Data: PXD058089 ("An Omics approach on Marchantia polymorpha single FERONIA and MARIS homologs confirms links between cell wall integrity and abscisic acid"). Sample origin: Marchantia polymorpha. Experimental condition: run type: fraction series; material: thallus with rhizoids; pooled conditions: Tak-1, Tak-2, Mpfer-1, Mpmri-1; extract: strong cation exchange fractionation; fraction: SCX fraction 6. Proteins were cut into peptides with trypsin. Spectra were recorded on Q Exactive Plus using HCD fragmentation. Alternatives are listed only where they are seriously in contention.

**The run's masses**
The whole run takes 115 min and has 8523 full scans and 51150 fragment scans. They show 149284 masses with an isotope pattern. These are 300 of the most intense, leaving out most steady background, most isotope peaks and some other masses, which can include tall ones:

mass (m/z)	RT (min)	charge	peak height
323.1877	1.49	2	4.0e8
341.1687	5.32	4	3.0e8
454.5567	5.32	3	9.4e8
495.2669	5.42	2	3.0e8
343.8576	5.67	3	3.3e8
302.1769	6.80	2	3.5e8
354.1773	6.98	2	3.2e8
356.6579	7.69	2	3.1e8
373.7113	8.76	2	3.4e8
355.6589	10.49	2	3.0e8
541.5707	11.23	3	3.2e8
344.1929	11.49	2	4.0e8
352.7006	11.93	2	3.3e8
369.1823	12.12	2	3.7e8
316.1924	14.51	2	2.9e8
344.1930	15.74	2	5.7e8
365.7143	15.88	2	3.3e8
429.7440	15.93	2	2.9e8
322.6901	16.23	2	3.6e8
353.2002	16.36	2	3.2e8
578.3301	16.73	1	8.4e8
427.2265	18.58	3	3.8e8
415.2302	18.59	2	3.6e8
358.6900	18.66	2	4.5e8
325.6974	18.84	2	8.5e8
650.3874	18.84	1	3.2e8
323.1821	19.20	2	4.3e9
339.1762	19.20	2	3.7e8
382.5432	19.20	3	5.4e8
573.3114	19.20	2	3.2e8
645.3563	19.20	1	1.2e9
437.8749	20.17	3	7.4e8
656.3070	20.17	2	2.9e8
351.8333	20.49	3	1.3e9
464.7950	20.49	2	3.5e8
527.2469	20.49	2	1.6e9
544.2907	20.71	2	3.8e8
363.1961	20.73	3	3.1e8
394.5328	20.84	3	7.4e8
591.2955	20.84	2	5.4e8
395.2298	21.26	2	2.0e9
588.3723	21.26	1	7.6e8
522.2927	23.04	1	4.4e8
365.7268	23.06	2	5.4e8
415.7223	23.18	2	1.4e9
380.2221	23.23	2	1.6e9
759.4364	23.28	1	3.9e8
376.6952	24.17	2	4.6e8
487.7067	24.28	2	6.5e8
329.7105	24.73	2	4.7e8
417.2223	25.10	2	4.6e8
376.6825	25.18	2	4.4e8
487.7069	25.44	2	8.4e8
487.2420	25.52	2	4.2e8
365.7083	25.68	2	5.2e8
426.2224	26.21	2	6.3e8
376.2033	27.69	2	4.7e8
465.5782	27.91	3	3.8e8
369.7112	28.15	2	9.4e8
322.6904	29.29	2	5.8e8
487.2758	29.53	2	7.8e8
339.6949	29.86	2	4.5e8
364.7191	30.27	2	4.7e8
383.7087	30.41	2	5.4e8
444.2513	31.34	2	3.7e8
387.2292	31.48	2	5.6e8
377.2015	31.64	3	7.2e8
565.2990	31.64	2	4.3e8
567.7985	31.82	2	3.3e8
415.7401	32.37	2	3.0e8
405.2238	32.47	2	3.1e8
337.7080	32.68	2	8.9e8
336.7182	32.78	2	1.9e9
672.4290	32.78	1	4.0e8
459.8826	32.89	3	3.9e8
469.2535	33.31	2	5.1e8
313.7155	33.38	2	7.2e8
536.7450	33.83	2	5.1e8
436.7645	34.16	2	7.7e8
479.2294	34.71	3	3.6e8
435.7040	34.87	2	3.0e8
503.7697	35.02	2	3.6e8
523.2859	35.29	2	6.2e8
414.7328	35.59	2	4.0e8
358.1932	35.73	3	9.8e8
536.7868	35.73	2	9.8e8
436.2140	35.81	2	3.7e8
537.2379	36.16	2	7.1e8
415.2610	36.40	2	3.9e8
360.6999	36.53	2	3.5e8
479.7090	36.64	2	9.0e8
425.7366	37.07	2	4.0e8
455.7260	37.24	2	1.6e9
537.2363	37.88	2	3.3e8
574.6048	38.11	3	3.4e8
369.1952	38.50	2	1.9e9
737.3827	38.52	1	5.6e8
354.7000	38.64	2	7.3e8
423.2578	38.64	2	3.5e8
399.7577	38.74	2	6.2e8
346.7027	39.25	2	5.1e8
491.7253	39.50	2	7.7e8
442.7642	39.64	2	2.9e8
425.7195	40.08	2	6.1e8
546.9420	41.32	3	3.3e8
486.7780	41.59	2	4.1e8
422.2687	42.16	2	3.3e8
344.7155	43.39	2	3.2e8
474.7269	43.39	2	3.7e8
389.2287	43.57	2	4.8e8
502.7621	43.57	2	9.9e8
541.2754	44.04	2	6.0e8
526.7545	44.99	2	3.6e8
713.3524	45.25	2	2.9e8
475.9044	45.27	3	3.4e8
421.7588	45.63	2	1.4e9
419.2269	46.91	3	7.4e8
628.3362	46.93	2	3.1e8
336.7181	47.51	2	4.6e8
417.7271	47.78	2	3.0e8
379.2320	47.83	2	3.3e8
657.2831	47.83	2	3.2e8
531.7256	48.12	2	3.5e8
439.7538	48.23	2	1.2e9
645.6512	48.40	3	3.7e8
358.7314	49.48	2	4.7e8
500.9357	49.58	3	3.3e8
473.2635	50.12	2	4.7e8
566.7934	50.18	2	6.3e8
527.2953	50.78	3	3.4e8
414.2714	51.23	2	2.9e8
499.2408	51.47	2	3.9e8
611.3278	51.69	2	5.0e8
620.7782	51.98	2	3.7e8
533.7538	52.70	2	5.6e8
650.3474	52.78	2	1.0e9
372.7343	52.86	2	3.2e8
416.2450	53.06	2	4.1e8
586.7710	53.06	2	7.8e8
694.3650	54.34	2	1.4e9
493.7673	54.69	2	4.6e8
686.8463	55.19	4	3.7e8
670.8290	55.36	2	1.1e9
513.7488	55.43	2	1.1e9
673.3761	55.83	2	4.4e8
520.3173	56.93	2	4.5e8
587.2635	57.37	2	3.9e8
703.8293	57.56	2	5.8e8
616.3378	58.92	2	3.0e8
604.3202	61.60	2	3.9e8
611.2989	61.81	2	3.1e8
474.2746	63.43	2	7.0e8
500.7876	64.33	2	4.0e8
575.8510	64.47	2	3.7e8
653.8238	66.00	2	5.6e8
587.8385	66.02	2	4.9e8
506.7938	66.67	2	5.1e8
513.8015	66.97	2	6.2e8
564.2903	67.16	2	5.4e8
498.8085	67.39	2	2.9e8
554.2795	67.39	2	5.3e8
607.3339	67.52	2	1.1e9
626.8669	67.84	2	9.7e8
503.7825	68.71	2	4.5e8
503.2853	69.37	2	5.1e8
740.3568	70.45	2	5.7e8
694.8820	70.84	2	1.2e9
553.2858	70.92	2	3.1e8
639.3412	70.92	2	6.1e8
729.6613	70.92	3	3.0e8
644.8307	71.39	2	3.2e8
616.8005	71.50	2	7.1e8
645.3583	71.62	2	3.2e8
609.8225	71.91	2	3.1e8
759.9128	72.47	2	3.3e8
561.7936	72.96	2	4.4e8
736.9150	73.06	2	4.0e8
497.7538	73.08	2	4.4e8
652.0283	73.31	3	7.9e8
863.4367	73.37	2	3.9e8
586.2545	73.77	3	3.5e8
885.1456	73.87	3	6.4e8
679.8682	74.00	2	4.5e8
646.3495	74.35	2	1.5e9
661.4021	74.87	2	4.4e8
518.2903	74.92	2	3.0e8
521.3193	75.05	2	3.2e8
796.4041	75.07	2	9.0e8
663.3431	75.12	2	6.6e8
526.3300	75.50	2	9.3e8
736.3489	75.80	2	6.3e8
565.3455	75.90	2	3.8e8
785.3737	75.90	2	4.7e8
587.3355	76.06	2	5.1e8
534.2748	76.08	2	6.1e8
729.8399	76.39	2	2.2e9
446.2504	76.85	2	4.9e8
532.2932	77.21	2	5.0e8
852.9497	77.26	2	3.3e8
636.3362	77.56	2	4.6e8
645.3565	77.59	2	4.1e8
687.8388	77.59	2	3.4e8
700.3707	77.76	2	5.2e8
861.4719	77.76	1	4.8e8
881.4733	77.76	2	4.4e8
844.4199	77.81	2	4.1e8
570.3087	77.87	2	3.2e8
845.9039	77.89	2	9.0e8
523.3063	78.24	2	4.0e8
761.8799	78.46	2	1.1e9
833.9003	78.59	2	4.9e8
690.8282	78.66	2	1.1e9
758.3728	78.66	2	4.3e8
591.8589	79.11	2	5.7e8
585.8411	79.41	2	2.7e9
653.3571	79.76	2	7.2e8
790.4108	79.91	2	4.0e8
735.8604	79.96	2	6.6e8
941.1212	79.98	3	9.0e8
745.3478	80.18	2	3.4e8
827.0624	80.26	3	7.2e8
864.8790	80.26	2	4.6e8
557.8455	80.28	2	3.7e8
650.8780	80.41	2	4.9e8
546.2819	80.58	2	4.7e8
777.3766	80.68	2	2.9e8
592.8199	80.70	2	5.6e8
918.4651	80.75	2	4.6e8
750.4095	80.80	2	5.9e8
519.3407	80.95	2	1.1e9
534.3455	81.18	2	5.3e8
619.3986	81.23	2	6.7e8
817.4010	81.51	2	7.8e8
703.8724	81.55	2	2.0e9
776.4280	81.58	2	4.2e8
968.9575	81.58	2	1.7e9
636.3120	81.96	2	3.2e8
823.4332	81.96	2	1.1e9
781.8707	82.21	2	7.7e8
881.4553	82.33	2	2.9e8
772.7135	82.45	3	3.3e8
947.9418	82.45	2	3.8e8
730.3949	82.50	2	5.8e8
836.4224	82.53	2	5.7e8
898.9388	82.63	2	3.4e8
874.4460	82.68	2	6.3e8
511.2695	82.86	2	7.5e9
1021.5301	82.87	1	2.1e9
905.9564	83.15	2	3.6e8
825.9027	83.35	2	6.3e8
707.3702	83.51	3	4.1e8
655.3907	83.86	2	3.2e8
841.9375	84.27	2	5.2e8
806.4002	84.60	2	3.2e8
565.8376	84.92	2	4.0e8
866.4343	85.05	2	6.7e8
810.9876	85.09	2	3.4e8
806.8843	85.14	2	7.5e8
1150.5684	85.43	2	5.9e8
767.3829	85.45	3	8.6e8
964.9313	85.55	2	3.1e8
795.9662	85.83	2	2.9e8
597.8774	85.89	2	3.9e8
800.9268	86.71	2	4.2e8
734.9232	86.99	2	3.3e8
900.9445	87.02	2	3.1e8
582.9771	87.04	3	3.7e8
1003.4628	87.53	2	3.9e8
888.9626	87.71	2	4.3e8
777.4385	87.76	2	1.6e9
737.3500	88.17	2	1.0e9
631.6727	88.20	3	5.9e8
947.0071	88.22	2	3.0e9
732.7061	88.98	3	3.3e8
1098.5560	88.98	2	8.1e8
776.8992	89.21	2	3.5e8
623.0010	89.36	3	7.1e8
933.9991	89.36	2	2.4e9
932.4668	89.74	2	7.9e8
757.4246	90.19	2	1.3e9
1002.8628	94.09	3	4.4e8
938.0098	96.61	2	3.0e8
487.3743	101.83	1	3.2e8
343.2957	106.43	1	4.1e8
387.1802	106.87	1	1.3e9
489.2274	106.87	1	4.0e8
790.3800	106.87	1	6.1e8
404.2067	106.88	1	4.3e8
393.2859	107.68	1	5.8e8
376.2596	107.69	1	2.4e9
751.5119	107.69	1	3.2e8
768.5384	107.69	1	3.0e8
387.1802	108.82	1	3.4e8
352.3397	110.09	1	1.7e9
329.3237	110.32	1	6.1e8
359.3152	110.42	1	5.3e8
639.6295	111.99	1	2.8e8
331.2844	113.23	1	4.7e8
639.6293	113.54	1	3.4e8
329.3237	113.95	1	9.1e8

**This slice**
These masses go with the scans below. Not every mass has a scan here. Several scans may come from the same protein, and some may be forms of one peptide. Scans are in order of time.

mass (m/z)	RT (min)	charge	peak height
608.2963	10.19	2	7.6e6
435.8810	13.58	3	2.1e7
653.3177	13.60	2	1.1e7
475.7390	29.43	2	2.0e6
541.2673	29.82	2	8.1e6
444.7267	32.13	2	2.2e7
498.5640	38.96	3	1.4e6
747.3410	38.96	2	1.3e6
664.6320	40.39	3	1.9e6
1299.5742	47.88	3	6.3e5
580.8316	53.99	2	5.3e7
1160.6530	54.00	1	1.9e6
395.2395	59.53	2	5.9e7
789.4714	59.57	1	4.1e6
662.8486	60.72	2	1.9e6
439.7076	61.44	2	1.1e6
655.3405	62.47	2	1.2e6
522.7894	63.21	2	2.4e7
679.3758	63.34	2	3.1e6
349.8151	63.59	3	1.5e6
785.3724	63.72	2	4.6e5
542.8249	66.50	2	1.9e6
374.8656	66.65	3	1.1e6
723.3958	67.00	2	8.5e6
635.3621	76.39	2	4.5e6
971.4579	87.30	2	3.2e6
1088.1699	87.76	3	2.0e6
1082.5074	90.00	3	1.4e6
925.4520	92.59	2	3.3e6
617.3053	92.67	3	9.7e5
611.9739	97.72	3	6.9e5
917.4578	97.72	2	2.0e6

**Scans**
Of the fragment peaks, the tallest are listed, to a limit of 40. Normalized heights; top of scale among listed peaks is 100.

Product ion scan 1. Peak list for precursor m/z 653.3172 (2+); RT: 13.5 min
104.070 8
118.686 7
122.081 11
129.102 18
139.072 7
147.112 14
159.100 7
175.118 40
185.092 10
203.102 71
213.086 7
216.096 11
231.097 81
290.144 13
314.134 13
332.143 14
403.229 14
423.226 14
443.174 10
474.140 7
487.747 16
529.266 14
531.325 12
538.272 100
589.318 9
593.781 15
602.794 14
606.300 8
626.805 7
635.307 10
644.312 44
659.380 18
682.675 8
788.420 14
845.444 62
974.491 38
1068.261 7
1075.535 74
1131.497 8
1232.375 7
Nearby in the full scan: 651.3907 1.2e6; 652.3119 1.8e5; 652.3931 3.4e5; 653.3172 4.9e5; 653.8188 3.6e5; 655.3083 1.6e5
Fragment ions: 175.118: y1+ | 203.102: a2+ | 213.086: b2-H2O+ | 231.097: b2+ | 290.144: y2+ | 314.134: b3-H2O+ | 332.143: b3+ | 403.229: y3+ | 423.226: y7++ | 443.174: b4-H2O+ | 487.747: y8++ | 529.266: y9-H2O++ | 531.325: y4+ | 538.272: y9++ | 593.781: y10-H2O++ | 602.794: y10++ | 644.312: p-H2O++ | 659.380: y5+ | 788.420: y6+ | 845.444: y7+ | 974.491: y8+ | 1075.535: y9+ | 1131.497: b10+
Peptide matches: {"TETEGEQKIDR": "99%"}
Protein: GrpE protein homolog (AXG93_2772s1130, A0A176WGI7)

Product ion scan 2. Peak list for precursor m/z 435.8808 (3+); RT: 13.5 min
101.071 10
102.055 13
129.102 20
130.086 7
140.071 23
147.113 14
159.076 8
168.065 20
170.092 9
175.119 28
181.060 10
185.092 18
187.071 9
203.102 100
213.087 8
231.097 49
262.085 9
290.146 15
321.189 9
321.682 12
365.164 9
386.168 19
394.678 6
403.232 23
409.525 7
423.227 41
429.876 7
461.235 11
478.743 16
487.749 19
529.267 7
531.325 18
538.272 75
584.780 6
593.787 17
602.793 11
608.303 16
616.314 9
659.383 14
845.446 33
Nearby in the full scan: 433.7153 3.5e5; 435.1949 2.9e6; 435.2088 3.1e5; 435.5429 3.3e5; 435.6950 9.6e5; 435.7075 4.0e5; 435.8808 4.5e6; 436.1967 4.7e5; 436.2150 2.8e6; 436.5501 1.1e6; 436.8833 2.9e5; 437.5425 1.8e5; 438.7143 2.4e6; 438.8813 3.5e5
The same neutral mass as scan 1, at another charge and at about the same time. The peaks in common include scan 1's y3+, y4+, y5+, y7+, y7++, y8++, y9++ and y10++.
Fragment ions: 101.071: Q immonium | 102.055: E immonium | 159.076: internal EG-CO | 175.119: y1+ | 187.071: internal EG | 203.102: a2+ | 213.087: b2-H2O+ | 231.097: b2+ | 290.146: y2+ | 321.189: y5-H2O++ | 321.682: y5-NH3++ | 403.232: y3+ | 423.227: y7++ | 429.876: p-H2O+++ | 478.743: y8-H2O++ | 487.749: y8++ | 529.267: y9-H2O++ | 531.325: y4+ | 538.272: y9++ | 593.787: y10-H2O++ | 602.793: y10++ | 659.383: y5+ | 845.446: y7+
Peptide matches: {"TETEGEQKIDR": "99%"}
Protein: GrpE protein homolog (AXG93_2772s1130, A0A176WGI7)

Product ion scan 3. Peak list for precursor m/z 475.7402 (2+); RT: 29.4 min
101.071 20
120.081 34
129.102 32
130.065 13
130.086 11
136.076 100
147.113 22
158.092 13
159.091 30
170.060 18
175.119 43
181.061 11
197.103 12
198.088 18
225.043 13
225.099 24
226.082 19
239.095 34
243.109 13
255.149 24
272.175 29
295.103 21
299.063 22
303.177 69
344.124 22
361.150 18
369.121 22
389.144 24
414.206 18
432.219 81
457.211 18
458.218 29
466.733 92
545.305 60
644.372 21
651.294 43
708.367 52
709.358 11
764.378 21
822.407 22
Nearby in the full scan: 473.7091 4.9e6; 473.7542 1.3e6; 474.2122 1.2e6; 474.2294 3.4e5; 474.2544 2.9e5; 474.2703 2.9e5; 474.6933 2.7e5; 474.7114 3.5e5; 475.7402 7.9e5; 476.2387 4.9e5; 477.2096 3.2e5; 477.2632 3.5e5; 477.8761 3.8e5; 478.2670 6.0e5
Fragment ions: 101.071: a1+ | 136.076: Y immonium | 158.092: y1-NH3+ | 175.119: y1+ | 225.099: b2-H2O+ | 226.082: b2-NH3+ | 243.109: b2+ | 303.177: y2+ | 389.144: b3-NH3+ | 414.206: y3-H2O+ | 432.219: y3+ | 466.733: p-H2O++ | 545.305: y4+ | 708.367: y5+ | 822.407: y6+
Peptide matches: {"QNYLEQR": "99%"}
Protein: Glycosyltransferase (MARPO_0008s0131, A0A2R6XMN8)

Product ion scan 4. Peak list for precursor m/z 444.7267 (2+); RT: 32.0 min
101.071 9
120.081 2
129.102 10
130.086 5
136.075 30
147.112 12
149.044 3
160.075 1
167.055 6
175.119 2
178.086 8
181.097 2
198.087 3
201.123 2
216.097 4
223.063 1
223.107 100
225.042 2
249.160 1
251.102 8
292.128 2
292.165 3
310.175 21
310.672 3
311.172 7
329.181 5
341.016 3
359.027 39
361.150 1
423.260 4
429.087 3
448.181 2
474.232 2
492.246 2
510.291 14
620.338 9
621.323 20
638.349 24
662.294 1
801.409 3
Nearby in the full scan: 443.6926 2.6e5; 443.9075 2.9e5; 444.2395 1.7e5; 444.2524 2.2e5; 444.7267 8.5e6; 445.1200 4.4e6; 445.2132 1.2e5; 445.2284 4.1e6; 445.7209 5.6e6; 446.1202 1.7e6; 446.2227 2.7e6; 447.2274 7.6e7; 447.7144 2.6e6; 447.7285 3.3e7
Fragment ions: 101.071: Q immonium | 129.102: y1-H2O+ | 130.086: y1-NH3+ | 136.075: Y immonium | 147.112: y1+ | 198.087: internal QS-H2O | 201.123: internal SI | 216.097: internal QS | 223.107: a2+ | 251.102: b2+ | 292.128: internal YQ | 292.165: y2-H2O+ | 310.175: y2+ | 310.672: y5-H2O++ | 311.172: internal QSI-H2O | 329.181: internal QSI | 361.150: b3-H2O+ | 423.260: y3+ | 448.181: b4-H2O+ | 492.246: internal YQSI | 510.291: y4+ | 620.338: y5-H2O+ | 621.323: y5-NH3+ | 638.349: y5+ | 801.409: y6+
Peptide matches: {"SYQSIYK": "99%"}
Protein: GrpE protein homolog (AXG93_2772s1130, A0A176WGI7)

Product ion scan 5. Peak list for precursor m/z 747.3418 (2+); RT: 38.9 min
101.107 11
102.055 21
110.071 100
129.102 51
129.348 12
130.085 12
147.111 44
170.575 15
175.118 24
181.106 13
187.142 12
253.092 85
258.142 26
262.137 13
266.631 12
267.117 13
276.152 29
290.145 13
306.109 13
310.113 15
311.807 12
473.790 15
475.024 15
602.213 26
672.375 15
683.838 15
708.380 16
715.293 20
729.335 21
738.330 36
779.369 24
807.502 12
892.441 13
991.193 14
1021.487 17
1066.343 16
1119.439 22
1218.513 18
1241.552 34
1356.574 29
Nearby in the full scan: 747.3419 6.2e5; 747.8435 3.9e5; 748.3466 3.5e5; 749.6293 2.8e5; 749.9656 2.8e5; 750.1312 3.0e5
Fragment ions: 101.107: K immonium | 102.055: E immonium | 110.071: H immonium | 129.102: y1-H2O+ | 130.085: y1-NH3+ | 147.111: y1+ | 253.092: b2+ | 258.142: y2-H2O+ | 276.152: y2+ | 310.113: b3+ | 602.213: b5+ | 715.293: b6+ | 738.330: p-H2O++ | 779.369: y7+ | 892.441: y8+ | 1021.487: y9+ | 1119.439: b10+ | 1218.513: b11+ | 1241.552: y11+ | 1356.574: y12+
Peptide matches: {"HDGYEISSTEVEK": "99%"}
Protein: Glycosyltransferase (MARPO_0008s0131, A0A2R6XMN8)

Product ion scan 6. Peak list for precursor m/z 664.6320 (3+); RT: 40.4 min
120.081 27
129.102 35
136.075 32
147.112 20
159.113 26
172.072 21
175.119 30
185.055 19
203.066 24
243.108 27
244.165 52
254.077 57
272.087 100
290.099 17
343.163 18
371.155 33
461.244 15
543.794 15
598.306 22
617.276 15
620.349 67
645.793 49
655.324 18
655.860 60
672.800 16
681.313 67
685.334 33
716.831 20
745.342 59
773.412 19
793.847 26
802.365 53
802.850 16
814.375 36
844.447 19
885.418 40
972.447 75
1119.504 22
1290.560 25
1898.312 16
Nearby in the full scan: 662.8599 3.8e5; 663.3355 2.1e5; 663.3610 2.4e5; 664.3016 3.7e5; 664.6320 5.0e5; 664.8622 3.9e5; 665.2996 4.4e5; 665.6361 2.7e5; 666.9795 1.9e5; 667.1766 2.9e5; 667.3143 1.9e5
Fragment ions: 120.081: F immonium | 172.072: internal NG | 175.119: y1+ | 185.055: b2-H2O+ | 203.066: b2+ | 243.108: internal NGA | 272.087: b3-H2O+ | 290.099: b3+ | 371.155: b4-H2O+ | 461.244: y4+ | 598.306: y5+ | 617.276: y11++ | 645.793: y12++ | 672.800: y13-NH3++ | 681.313: y13++ | 685.334: y6+ | 716.831: y14++ | 745.342: y15++ | 793.847: y16-NH3++ | 802.365: y16++ | 814.375: y7+ | 885.418: y8+ | 972.447: y9+ | 1119.504: y10+ | 1290.560: y12+
Peptide matches: {"DSSVNGAAGNFSAESHQASR": "99%"}
Protein: AMP-activated protein kinase glycogen-binding domain-containing protein (Mp_7g00970, A0AAF6BUW8)

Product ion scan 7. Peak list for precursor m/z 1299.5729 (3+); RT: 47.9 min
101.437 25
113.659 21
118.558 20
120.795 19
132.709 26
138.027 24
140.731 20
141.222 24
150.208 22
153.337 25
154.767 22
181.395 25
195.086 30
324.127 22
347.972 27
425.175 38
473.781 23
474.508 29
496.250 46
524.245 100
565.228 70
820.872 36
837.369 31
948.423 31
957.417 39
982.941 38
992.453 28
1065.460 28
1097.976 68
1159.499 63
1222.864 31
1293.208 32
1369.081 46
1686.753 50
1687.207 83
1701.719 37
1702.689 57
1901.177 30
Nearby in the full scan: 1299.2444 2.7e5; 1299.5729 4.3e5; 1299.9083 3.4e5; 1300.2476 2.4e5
Fragment ions: none
Peptide matches: no confident match

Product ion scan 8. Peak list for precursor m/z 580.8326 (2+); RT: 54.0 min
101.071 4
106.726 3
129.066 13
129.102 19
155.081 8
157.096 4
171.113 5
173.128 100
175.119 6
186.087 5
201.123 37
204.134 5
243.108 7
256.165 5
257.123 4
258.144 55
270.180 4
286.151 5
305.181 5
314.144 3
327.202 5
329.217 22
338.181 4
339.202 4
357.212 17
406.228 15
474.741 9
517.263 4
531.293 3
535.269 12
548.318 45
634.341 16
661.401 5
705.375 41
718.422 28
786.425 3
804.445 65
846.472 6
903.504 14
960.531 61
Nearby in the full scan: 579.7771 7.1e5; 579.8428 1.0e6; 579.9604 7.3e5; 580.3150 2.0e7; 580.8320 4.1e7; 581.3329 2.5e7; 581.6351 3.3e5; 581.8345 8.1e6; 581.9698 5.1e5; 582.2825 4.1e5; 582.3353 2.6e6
Fragment ions: 129.102: y1-H2O+ | 157.096: internal GV | 171.113: internal LG | 173.128: a2+ | 201.123: b2+ | 204.134: y2+ | 256.165: internal GVV | 258.144: b3+ | 270.180: internal LGV | 305.181: y3+ | 327.202: internal GVVA | 329.217: a4+ | 339.202: b4-H2O+ | 357.212: b4+ | 406.228: y4+ | 517.263: y5-H2O+ | 535.269: y5+ | 634.341: y6+ | 705.375: y7+ | 786.425: y8-H2O+ | 804.445: y8+ | 903.504: y9+ | 960.531: y10+
Peptide matches: {"SLGVVAVETTGK": "99%"}
Protein: GrpE protein homolog (AXG93_2772s1130, A0A176WGI7)
Probable second peptide in the scan: AGAGGQGLPLYR/2 at m/z 580.31, with 129.066: b2+ | 175.119: y1+ | 257.123: b4+ | 314.144: b5+ | 338.181: y2+ | 548.318: y4+ | 661.401: y5+ | 718.422: y6+

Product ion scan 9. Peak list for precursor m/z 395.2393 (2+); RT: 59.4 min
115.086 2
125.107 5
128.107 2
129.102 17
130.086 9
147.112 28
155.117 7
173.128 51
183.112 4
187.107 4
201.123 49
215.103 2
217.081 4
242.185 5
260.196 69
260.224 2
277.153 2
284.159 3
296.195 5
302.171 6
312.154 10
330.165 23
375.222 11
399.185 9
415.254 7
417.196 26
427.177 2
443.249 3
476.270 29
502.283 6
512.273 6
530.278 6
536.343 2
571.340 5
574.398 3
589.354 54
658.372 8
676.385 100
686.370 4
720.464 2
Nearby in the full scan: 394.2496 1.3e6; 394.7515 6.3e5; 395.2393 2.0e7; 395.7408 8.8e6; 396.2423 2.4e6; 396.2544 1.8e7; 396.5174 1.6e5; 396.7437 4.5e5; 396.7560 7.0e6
Fragment ions: 129.102: y1-H2O+ | 130.086: y1-NH3+ | 147.112: y1+ | 173.128: a2+ | 183.112: b2-H2O+ | 201.123: b2+ | 217.081: internal TD | 242.185: y2-H2O+ | 260.196: y2+ | 284.159: internal SLT-H2O | 296.195: b3-H2O+ | 302.171: internal SLT | 312.154: internal LTD-H2O | 330.165: internal LTD | 375.222: y3+ | 415.254: b4+ | 417.196: internal SLTD | 443.249: internal LTDI | 476.270: y4+ | 502.283: a5+ | 512.273: b5-H2O+ | 530.278: b5+ | 571.340: y5-H2O+ | 589.354: y5+ | 658.372: y6-H2O+ | 676.385: y6+
Peptide matches: {"LSLTDIK": "98%"}
Protein: Large ribosomal subunit protein eL14 domain-containing protein (AXG93_1333s1040, A0A176WRL1)

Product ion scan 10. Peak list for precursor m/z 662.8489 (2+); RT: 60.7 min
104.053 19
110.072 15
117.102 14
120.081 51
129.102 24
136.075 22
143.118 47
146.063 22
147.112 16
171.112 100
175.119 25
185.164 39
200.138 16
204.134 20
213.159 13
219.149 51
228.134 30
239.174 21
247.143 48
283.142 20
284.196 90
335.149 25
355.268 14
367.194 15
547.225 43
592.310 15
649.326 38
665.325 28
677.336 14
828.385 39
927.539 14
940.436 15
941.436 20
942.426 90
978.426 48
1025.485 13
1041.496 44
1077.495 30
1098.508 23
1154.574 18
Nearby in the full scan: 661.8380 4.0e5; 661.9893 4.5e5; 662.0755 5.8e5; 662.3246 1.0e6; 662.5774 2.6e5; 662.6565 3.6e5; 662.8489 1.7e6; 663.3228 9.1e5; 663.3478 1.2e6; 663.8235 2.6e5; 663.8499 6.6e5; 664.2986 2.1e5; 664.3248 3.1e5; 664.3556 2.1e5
Fragment ions: 129.102: y1-H2O+ | 136.075: Y immonium | 143.118: a2+ | 147.112: y1+ | 171.112: b2+ | 185.164: internal LV-CO | 204.134: y2+ | 213.159: internal LV | 284.196: b3+ | 367.194: y3+ | 665.325: y6+ | 828.385: y7+ | 942.426: y8+ | 1041.496: y9+ | 1154.574: y10+
Peptide matches: {"VALVNYGP(+15.99)QYGK": "25%", "anything else": "75%"}
Protein: Large ribosomal subunit protein eL14 domain-containing protein (AXG93_1333s1040, A0A176WRL1), if the peptide is right

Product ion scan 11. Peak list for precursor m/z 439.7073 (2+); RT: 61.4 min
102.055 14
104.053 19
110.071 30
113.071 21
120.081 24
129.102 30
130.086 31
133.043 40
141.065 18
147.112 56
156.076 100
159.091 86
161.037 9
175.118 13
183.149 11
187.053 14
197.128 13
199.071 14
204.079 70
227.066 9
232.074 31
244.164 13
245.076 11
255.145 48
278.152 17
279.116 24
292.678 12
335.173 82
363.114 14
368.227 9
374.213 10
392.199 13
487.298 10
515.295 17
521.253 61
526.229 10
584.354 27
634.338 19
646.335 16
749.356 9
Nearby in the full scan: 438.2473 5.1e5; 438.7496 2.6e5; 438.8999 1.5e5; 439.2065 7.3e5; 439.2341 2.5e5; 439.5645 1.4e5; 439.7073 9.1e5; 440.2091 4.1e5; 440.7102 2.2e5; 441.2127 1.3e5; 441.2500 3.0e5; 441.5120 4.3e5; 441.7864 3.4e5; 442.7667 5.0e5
Fragment ions: 102.055: a1+ | 104.053: M immonium | 129.102: y1-H2O+ | 130.086: y1-NH3+ | 147.112: y1+ | 159.091: W immonium | 227.066: b2-H2O+ | 245.076: b2+ | 278.152: y2+ | 335.173: y3+ | 521.253: y4+ | 526.229: b4-H2O+ | 634.338: y5+ | 749.356: y6+
Peptide matches: {"EDLWGMK": "99%"}
Protein: Cytochrome P450 (Mp_7g03050, A0AAF6BVL2)

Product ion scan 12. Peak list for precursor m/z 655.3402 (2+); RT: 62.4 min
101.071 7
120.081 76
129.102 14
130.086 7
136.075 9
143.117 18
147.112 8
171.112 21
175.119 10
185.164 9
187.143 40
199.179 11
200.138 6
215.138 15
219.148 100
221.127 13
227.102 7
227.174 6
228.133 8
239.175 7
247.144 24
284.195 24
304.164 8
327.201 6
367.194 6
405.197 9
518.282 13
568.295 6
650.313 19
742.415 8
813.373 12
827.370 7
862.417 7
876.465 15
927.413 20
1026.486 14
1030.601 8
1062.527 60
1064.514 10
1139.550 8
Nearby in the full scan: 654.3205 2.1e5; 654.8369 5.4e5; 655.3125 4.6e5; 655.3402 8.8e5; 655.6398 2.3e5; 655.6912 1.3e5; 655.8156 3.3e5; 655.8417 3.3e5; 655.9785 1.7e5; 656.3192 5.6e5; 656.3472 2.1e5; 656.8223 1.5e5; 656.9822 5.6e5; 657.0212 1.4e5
Fragment ions: 129.102: y1-H2O+ | 130.086: y1-NH3+ | 136.075: Y immonium | 143.117: a2+ | 147.112: y1+ | 171.112: b2+ | 284.195: b3+ | 327.201: internal LVN | 367.194: y3+ | 650.313: y6+ | 813.373: y7+ | 927.413: y8+ | 1026.486: y9+
Peptide matches: {"VALVNYGPQ(+0.98)YGK": "95%"}
Protein: Large ribosomal subunit protein eL14 domain-containing protein (AXG93_1333s1040, A0A176WRL1)

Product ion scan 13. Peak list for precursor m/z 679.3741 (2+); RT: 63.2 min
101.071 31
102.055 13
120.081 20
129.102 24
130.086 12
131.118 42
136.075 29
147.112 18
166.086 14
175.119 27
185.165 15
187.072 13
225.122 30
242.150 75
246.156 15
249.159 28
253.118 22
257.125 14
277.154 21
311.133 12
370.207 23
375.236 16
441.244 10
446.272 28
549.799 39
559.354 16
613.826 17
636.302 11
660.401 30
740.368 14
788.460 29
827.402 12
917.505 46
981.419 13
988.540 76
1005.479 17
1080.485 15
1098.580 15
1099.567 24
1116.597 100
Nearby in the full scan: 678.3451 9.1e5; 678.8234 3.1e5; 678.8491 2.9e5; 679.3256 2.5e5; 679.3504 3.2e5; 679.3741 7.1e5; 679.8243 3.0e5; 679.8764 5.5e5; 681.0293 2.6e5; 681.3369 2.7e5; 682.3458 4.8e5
Fragment ions: 101.071: Q immonium | 102.055: E immonium | 175.119: y1+ | 225.122: b2-NH3+ | 242.150: b2+ | 257.125: internal QQ | 370.207: b3+ | 375.236: y3+ | 441.244: b4+ | 446.272: y4+ | 549.799: y10-H2O++ | 559.354: y5+ | 613.826: y11-H2O++ | 660.401: y6+ | 788.460: y7+ | 917.505: y8+ | 988.540: y9+ | 1098.580: y10-H2O+ | 1099.567: y10-NH3+ | 1116.597: y10+
Peptide matches: {"LQQAEQTLASLR": "99%"}
Protein: AMP-activated protein kinase glycogen-binding domain-containing protein (Mp_7g00970, A0AAF6BUW8)

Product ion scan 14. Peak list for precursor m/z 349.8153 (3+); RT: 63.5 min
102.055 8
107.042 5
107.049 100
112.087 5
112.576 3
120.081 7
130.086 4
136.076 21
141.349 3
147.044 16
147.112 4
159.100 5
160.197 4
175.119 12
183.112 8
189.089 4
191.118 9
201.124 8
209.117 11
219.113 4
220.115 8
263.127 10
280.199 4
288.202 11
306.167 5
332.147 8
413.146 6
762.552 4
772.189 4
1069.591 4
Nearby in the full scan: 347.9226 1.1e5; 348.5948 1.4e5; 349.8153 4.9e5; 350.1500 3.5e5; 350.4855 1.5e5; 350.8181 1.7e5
Fragment ions: none
Peptide matches: no peptide assigned

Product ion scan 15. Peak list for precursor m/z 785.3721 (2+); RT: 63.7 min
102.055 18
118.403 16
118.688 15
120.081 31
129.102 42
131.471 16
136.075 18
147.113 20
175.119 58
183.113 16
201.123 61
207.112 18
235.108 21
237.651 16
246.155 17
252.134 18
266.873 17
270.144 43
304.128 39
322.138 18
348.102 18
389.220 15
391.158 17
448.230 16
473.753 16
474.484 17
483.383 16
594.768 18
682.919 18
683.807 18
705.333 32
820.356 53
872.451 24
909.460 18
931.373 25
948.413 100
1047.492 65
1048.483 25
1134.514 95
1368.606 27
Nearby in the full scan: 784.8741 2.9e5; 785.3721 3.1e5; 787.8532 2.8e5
Fragment ions: 102.055: E immonium | 120.081: F immonium | 175.119: y1+ | 183.113: b2-H2O+ | 201.123: b2+ | 207.112: internal SF-CO | 235.108: internal SF | 270.144: b3-H2O+ | 304.128: internal SSF-H2O | 322.138: internal SSF | 448.230: y3+ | 705.333: y5+ | 820.356: y6+ | 931.373: y7-NH3+ | 948.413: y7+ | 1047.492: y8+ | 1134.514: y9+ | 1368.606: y11+
Peptide matches: {"LSSFSVQDQEC(+57.02)LR selected as M+1": "99%"}
Protein: Glycosyltransferase (MARPO_0008s0131, A0A2R6XMN8)

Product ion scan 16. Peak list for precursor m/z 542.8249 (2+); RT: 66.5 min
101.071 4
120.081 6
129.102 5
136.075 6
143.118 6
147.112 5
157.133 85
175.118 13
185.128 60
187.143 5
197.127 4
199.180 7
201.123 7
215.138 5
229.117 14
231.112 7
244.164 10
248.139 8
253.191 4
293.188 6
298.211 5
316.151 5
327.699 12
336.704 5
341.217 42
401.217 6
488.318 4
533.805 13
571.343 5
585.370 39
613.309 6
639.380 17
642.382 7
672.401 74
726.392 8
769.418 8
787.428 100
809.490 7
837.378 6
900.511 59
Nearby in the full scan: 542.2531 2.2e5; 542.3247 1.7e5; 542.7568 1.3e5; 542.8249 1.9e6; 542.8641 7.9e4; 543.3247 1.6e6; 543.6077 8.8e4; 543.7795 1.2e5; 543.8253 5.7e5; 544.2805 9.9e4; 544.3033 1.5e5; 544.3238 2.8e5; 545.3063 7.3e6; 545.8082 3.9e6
Fragment ions: 157.133: a2+ | 175.118: y1+ | 185.128: b2+ | 187.143: internal TI-CO | 197.127: internal TI-H2O | 201.123: internal ID-CO | 215.138: internal TI | 229.117: internal ID | 293.188: y5++ | 298.211: b3+ | 316.151: internal IDS | 327.699: y6-H2O++ | 336.704: y6++ | 488.318: y4+ | 585.370: y5+ | 672.401: y6+ | 769.418: y7-H2O+ | 787.428: y7+ | 900.511: y8+
Peptide matches: {"ALIDSPTIVR": "90%"}
Protein: Large ribosomal subunit protein eL14 domain-containing protein (AXG93_1333s1040, A0A176WRL1)

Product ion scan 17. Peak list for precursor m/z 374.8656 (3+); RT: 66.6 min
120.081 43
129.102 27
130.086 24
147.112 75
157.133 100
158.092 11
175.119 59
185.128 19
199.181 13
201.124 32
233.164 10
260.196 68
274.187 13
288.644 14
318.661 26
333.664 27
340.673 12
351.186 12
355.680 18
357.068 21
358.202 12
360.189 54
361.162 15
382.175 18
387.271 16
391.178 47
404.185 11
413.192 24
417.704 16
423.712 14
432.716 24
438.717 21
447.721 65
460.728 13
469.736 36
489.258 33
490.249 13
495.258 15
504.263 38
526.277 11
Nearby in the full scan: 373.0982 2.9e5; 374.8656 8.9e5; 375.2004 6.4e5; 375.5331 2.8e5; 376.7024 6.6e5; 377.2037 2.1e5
Fragment ions: 157.133: a2+ | 158.092: y1-NH3+ | 175.119: y1+ | 185.128: b2+ | 274.187: y2+ | 351.186: y9+++ | 387.271: y3+ | 404.185: y7-H2O++ | 413.192: y7++ | 460.728: y8-H2O++ | 469.736: y8++ | 526.277: y9++
Peptide matches: {"ALIDSPTIVR, carrying a calcium ion in place of two protons (+37.947 Da) at an undetermined site": "90%"}
Protein: Large ribosomal subunit protein eL14 domain-containing protein (AXG93_1333s1040, A0A176WRL1)

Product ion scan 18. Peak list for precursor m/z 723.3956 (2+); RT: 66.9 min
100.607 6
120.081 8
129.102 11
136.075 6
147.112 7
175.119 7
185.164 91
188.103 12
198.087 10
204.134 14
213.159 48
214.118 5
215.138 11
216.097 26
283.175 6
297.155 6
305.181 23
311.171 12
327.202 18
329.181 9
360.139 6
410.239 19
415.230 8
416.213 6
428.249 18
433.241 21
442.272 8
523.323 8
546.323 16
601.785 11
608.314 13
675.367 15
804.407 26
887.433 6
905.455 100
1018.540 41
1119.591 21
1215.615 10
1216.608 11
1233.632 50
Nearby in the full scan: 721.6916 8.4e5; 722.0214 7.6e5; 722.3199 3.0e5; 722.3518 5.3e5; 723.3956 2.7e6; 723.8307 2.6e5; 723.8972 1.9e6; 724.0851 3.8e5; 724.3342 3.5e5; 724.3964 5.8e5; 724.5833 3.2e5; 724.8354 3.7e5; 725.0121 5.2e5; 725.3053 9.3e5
Fragment ions: 129.102: y1-H2O+ | 147.112: y1+ | 185.164: a2+ | 188.103: internal NT-CO | 198.087: internal NT-H2O | 204.134: y2+ | 213.159: b2+ | 214.118: internal VN | 215.138: internal TL | 216.097: internal NT | 305.181: y3+ | 327.202: b3+ | 329.181: y6-H2O++ | 360.139: internal TEE | 410.239: b4-H2O+ | 415.230: y4-H2O+ | 416.213: y4-NH3+ | 428.249: b4+ | 433.241: y4+ | 523.323: b5-H2O+ | 546.323: y5+ | 608.314: y11-H2O++ | 675.367: y6+ | 804.407: y7+ | 905.455: y8+ | 1018.540: y9+ | 1119.591: y10+ | 1215.615: y11-H2O+ | 1216.608: y11-NH3+ | 1233.632: y11+
Peptide matches: {"LVNTLTEEIQTGK": "99%"}
Protein: GrpE protein homolog (AXG93_2772s1130, A0A176WGI7)

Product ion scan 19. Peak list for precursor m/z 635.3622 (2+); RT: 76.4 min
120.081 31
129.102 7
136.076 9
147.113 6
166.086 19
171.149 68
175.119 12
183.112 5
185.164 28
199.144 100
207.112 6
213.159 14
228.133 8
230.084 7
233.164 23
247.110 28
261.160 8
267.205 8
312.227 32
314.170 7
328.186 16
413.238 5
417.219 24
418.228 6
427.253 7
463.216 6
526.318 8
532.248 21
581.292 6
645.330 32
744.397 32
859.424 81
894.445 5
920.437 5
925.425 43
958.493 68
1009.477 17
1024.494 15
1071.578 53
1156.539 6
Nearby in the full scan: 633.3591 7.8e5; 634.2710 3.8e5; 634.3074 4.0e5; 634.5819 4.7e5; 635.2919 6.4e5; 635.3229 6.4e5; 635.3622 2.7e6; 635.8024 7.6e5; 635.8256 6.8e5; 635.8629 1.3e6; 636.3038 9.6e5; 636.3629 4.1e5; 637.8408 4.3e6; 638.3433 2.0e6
Fragment ions: 171.149: a2+ | 175.119: y1+ | 185.164: internal VI-CO | 199.144: b2+ | 213.159: internal VI | 312.227: b3+ | 314.170: internal VDV | 328.186: internal IVD | 417.219: y3+ | 427.253: internal VIVD | 526.318: b5+ | 532.248: y4+ | 645.330: y5+ | 744.397: y6+ | 859.424: y7+ | 958.493: y8+ | 1071.578: y9+
Peptide matches: {"VVIVDVIDQNR": "99%"}
Protein: Large ribosomal subunit protein eL14 domain-containing protein (AXG93_1333s1040, A0A176WRL1)

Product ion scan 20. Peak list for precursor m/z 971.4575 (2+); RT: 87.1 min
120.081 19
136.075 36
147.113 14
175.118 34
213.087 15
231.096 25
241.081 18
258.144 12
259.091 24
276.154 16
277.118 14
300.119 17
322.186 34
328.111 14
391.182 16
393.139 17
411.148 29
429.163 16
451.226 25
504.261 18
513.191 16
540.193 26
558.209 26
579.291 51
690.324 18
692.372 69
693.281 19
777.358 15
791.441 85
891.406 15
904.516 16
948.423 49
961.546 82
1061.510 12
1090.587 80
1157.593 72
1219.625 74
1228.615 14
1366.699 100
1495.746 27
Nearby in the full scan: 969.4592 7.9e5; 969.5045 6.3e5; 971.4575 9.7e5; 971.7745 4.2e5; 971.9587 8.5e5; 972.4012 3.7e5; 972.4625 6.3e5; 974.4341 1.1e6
Fragment ions: 120.081: F immonium | 175.118: y1+ | 231.096: a2+ | 241.081: b2-H2O+ | 259.091: b2+ | 277.118: internal EF | 322.186: y2+ | 328.111: b3-H2O+ | 429.163: b4-H2O+ | 451.226: y3+ | 558.209: b5-H2O+ | 579.291: y4+ | 692.372: y5+ | 791.441: y6+ | 904.516: y7+ | 961.546: y8+ | 1090.587: y9+ | 1219.625: y10+ | 1366.699: y11+ | 1495.746: y12+
Peptide matches: {"EESTEFEEGIVLQEFR": "99%"}
Protein: GrpE protein homolog (AXG93_2772s1130, A0A176WGI7)

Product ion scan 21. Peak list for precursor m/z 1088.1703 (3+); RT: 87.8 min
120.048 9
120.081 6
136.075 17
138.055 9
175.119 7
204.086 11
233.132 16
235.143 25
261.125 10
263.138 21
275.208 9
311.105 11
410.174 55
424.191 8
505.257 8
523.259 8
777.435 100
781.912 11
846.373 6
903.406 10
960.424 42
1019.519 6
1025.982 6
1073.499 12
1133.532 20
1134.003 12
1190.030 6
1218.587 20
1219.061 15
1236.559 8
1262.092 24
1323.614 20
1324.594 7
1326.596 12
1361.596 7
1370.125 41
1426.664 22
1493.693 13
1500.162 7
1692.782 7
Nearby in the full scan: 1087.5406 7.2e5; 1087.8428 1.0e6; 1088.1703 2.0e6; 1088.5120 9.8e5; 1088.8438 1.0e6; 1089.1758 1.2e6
Fragment ions: 136.075: Y immonium | 233.132: internal M(+15.99)I-CO | 235.143: a2+ | 261.125: internal M(+15.99)I | 263.138: b2+ | 275.208: y2+ | 311.105: internal YM(+15.99) | 410.174: b3+ | 424.191: internal YM(+15.99)I | 505.257: y4+ | 523.259: b4+ | 846.373: y7+ | 903.406: y8+ | 960.424: y9+ | 1073.499: y10+ | 1133.532: y21++ | 1218.587: y23++ | 1236.559: y11+ | 1262.092: y24++ | 1323.614: y12+ | 1326.596: y25++ | 1361.596: y26-NH3++ | 1370.125: y26++ | 1426.664: y27++ | 1493.693: y14+ | 1500.162: y28++ | 1692.782: y16+
Peptide matches: {"VYM(+15.99)ISESGLSEELDQAGISYIGGPEDDDKK selected as M+1": "99%"}
Protein: phosphoglycolate phosphatase (Mp_1g26270, A0AAF6AUG3)

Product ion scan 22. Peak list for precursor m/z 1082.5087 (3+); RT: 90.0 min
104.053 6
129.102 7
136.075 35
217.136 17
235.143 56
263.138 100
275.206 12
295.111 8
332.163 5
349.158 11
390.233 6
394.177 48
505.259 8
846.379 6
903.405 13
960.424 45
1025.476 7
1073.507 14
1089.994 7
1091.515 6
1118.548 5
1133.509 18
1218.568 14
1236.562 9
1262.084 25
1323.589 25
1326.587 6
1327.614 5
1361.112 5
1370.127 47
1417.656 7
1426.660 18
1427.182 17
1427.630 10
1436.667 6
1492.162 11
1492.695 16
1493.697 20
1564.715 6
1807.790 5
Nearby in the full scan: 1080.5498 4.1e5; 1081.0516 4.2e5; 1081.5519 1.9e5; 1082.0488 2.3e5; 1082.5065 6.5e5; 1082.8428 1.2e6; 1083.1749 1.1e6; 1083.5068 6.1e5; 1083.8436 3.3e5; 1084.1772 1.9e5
Fragment ions: 104.053: M immonium | 129.102: y1-H2O+ | 136.075: Y immonium | 235.143: a2+ | 263.138: b2+ | 275.206: y2+ | 295.111: internal YM | 332.163: internal MIS | 390.233: y3+ | 394.177: b3+ | 505.259: y4+ | 846.379: y7+ | 903.405: y8+ | 960.424: y9+ | 1025.476: y19++ | 1073.507: y10+ | 1089.994: y20++ | 1133.509: y21++ | 1218.568: y23++ | 1236.562: y11+ | 1262.084: y24++ | 1323.589: y12+ | 1326.587: y25++ | 1361.112: y26-H2O++ | 1370.127: y26++ | 1417.656: y27-H2O++ | 1426.660: y27++ | 1436.667: y13+ | 1492.162: y28++ | 1493.697: y14+ | 1564.715: y29-H2O++ | 1807.790: y17+
Peptide matches: {"VYMISESGLSEELDQAGISYIGGPEDDDKK": "99%"}
Protein: phosphoglycolate phosphatase (Mp_1g26270, A0AAF6AUG3)

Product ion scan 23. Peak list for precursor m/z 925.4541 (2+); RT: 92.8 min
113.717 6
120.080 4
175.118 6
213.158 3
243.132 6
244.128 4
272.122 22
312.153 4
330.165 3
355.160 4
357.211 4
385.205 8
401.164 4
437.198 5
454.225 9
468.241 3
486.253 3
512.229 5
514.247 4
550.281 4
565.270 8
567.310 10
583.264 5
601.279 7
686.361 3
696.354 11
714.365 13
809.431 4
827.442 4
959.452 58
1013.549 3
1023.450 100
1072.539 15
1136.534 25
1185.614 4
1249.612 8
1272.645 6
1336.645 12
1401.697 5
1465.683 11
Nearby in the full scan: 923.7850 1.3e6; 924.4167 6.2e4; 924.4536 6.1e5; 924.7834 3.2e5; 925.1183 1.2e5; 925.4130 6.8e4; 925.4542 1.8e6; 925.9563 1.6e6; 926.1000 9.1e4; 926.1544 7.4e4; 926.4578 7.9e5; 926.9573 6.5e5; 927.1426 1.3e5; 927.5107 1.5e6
Fragment ions: 120.080: F immonium | 175.118: y1+ | 213.158: internal VI | 243.132: internal IE | 244.128: a3+ | 272.122: b3+ | 312.153: internal IES-H2O | 330.165: internal IES | 357.211: a4+ | 385.205: b4+ | 486.253: a5+ | 512.229: y8++ | 514.247: b5+ | 565.270: y4+ | 583.264: b6-H2O+ | 601.279: b6+ | 696.354: b7-H2O+ | 714.365: b7+ | 809.431: b8-H2O+ | 827.442: b8+ | 959.452: y8-CH4SO+ | 1023.450: y8+ | 1072.539: y9-CH4SO+ | 1136.534: y9+ | 1185.614: y10-CH4SO+ | 1249.612: y10+ | 1272.645: y11-CH4SO+ | 1336.645: y11+ | 1401.697: y12-CH4SO+ | 1465.683: y12+
Peptide matches: {"GDVIESLLPM(+15.99)VDNFER": "99%"}
Protein: GrpE protein homolog (AXG93_2772s1130, A0A176WGI7)

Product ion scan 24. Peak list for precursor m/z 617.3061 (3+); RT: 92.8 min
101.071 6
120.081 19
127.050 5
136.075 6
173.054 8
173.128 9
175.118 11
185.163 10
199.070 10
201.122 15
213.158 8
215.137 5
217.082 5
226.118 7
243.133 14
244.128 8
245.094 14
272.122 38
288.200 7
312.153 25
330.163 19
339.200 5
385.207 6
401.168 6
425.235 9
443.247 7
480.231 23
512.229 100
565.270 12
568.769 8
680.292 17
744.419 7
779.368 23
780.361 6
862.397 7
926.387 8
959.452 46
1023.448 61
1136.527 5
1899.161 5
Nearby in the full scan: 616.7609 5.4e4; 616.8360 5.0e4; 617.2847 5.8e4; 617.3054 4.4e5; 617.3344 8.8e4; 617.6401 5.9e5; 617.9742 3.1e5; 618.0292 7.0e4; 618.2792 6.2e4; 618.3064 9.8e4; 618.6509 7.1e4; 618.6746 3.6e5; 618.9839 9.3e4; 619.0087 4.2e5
The same neutral mass as scan 23, at another charge and at about the same time. The peaks in common include that scan's b3+, b4+, y1+, y4+, y8+, y8++ and y9+.
Fragment ions: 120.081: F immonium | 173.054: b2+ | 173.128: internal SL-CO | 175.118: y1+ | 185.163: internal VI-CO | 199.070: internal ES-H2O | 201.122: internal SL | 213.158: internal VI | 215.137: internal IE-CO | 217.082: internal ES | 226.118: y3++ | 243.133: internal IE | 244.128: a3+ | 245.094: internal PM(+15.99) | 272.122: b3+ | 312.153: internal IES-H2O | 330.163: internal IES | 385.207: b4+ | 443.247: internal IESL | 480.231: y8-CH4SO++ | 512.229: y8++ | 565.270: y4+ | 568.769: y9++ | 680.292: y5+ | 779.368: y6+ | 862.397: y7-CH4SO+ | 926.387: y7+ | 959.452: y8-CH4SO+ | 1023.448: y8+ | 1136.527: y9+
Peptide matches: {"GDVIESLLPM(+15.99)VDNFER": "99%"}
Protein: GrpE protein homolog (AXG93_2772s1130, A0A176WGI7)

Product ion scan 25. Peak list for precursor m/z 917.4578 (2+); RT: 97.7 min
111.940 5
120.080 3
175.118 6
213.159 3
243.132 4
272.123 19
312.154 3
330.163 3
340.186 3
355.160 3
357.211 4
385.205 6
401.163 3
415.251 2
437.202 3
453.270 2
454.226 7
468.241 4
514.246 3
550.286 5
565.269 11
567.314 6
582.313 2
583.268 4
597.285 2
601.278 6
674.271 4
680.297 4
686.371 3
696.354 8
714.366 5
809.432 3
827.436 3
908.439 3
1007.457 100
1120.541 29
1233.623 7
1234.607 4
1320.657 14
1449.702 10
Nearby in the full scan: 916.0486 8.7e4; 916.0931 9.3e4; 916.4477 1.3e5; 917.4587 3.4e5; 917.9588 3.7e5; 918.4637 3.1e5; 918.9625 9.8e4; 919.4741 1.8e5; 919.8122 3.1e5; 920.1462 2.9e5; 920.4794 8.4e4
Relative to scan 23, this peptide measures about 15.99 Da lighter. Recurring here: that scan's b3+, b4+, b5+, b6+, b7+, y1+ and y4+. Moved by the same mass: scan 23's y8+ to 1007.457, y9+ to 1120.541, y10+ to 1233.623, y11+ to 1320.657, y12+ to 1449.702.
Fragment ions: 120.080: F immonium | 175.118: y1+ | 213.159: internal VI | 243.132: internal IE | 272.123: b3+ | 312.154: internal IES-H2O | 330.163: internal IES | 357.211: a4+ | 385.205: b4+ | 514.246: b5+ | 565.269: y4+ | 583.268: b6-H2O+ | 601.278: b6+ | 680.297: y5+ | 686.371: a7+ | 696.354: b7-H2O+ | 714.366: b7+ | 809.432: b8-H2O+ | 908.439: p-H2O++ | 1007.457: y8+ | 1120.541: y9+ | 1233.623: y10+ | 1320.657: y11+ | 1449.702: y12+
Peptide matches: {"GDVIESLLPMVDNFER": "99%"}
Protein: GrpE protein homolog (AXG93_2772s1130, A0A176WGI7)

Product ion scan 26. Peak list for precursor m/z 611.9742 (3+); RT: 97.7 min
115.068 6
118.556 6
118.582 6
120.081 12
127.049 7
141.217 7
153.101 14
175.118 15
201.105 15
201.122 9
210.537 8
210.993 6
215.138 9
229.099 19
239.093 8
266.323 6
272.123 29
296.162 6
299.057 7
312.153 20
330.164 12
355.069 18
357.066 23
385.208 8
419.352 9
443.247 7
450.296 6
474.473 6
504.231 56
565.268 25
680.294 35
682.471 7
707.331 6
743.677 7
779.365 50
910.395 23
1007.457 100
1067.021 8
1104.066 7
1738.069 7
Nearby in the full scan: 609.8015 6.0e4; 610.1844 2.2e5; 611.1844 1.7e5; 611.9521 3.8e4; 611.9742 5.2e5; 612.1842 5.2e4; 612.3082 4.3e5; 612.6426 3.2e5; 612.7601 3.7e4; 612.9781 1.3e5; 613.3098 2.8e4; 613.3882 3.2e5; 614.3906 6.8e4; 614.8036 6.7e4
Same neutral mass as scan 25, at another charge and at about the same time. The peaks in common include scan 25's b3+, b4+, y1+, y4+, y5+ and y8+.
Fragment ions: 120.081: F immonium | 175.118: y1+ | 201.105: internal PM-CO | 201.122: internal SL | 229.099: internal PM | 272.123: b3+ | 312.153: internal IES-H2O | 330.164: internal IES | 385.208: b4+ | 443.247: internal IESL | 504.231: y8++ | 565.268: y4+ | 680.294: y5+ | 779.365: y6+ | 910.395: y7+ | 1007.457: y8+
Peptide matches: {"GDVIESLLPMVDNFER": "99%"}
Protein: GrpE protein homolog (AXG93_2772s1130, A0A176WGI7)

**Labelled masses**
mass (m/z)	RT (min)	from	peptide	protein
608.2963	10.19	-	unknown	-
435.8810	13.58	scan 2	TETEGEQKIDR	GrpE protein homolog (A0A176WGI7)
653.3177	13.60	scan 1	TETEGEQKIDR	GrpE protein homolog (A0A176WGI7)
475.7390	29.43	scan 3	QNYLEQR	Glycosyltransferase (A0A2R6XMN8)
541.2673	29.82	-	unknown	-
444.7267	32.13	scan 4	SYQSIYK	GrpE protein homolog (A0A176WGI7)
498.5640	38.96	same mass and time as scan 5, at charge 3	HDGYEISSTEVEK	Glycosyltransferase (A0A2R6XMN8)
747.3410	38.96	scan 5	HDGYEISSTEVEK	Glycosyltransferase (A0A2R6XMN8)
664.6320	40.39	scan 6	DSSVNGAAGNFSAESHQASR	AMP-activated protein kinase glycogen-binding domain-containing protein (A0AAF6BUW8)
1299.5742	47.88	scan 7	unknown	-
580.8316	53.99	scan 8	SLGVVAVETTGK	GrpE protein homolog (A0A176WGI7)
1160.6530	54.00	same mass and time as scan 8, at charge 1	SLGVVAVETTGK	GrpE protein homolog (A0A176WGI7)
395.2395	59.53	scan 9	LSLTDIK	Large ribosomal subunit protein eL14 domain-containing protein (A0A176WRL1)
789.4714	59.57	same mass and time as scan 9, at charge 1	LSLTDIK	Large ribosomal subunit protein eL14 domain-containing protein (A0A176WRL1)
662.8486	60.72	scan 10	VALVNYGP(+15.99)QYGK (only a guess)	Large ribosomal subunit protein eL14 domain-containing protein (A0A176WRL1), if the peptide is right
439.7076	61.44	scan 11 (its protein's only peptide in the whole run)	EDLWGMK	Cytochrome P450 (A0AAF6BVL2) (rests on one peptide)
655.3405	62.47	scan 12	VALVNYGPQ(+0.98)YGK	Large ribosomal subunit protein eL14 domain-containing protein (A0A176WRL1)
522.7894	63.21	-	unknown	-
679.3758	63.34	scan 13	LQQAEQTLASLR	AMP-activated protein kinase glycogen-binding domain-containing protein (A0AAF6BUW8)
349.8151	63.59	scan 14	unknown	-
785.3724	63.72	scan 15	LSSFSVQDQEC(+57.02)LR selected as M+1	Glycosyltransferase (A0A2R6XMN8)
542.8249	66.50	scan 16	ALIDSPTIVR	Large ribosomal subunit protein eL14 domain-containing protein (A0A176WRL1)
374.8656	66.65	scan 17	ALIDSPTIVR + a calcium ion in place of two protons (+37.947 Da) (site open)	Large ribosomal subunit protein eL14 domain-containing protein (A0A176WRL1)
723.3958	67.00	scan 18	LVNTLTEEIQTGK	GrpE protein homolog (A0A176WGI7)
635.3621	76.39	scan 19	VVIVDVIDQNR	Large ribosomal subunit protein eL14 domain-containing protein (A0A176WRL1)
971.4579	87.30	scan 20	EESTEFEEGIVLQEFR	GrpE protein homolog (A0A176WGI7)
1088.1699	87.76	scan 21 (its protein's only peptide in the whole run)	VYM(+15.99)ISESGLSEELDQAGISYIGGPEDDDKK selected as M+1	phosphoglycolate phosphatase (A0AAF6AUG3) (rests on one peptide)
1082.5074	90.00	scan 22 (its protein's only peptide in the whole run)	VYMISESGLSEELDQAGISYIGGPEDDDKK	phosphoglycolate phosphatase (A0AAF6AUG3) (rests on one peptide)
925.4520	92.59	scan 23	GDVIESLLPM(+15.99)VDNFER	GrpE protein homolog (A0A176WGI7)
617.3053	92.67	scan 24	GDVIESLLPM(+15.99)VDNFER	GrpE protein homolog (A0A176WGI7)
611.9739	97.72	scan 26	GDVIESLLPMVDNFER	GrpE protein homolog (A0A176WGI7)
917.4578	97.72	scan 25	GDVIESLLPMVDNFER	GrpE protein homolog (A0A176WGI7)

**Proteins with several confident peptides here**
- Scans 1, 2, 4, 8, 18, 20, 23, 24, 25 and 26: 6 peptides of GrpE protein homolog (AXG93_2772s1130, A0A176WGI7). These scans cover residues 135-147, 177-192, 199-216, 224-235 and 248-263 of its 308 residues.
- Scans 3, 5 and 15: 3 peptides of Glycosyltransferase (MARPO_0008s0131, A0A2R6XMN8). These scans cover residues 109-115, 271-283 and 423-435 of its 484 residues.
- Scans 6 and 13: 2 peptides of AMP-activated protein kinase glycogen-binding domain-containing protein (Mp_7g00970, A0AAF6BUW8). These scans cover residues 168-187 and 458-469 of its 560 residues.
- Scans 9, 12, 16, 17 and 19: 4 peptides of Large ribosomal subunit protein eL14 domain-containing protein (AXG93_1333s1040, A0A176WRL1). These scans cover residues 12-23, 25-45 and 53-59 of its 133 residues. Scan 10 may belong here too.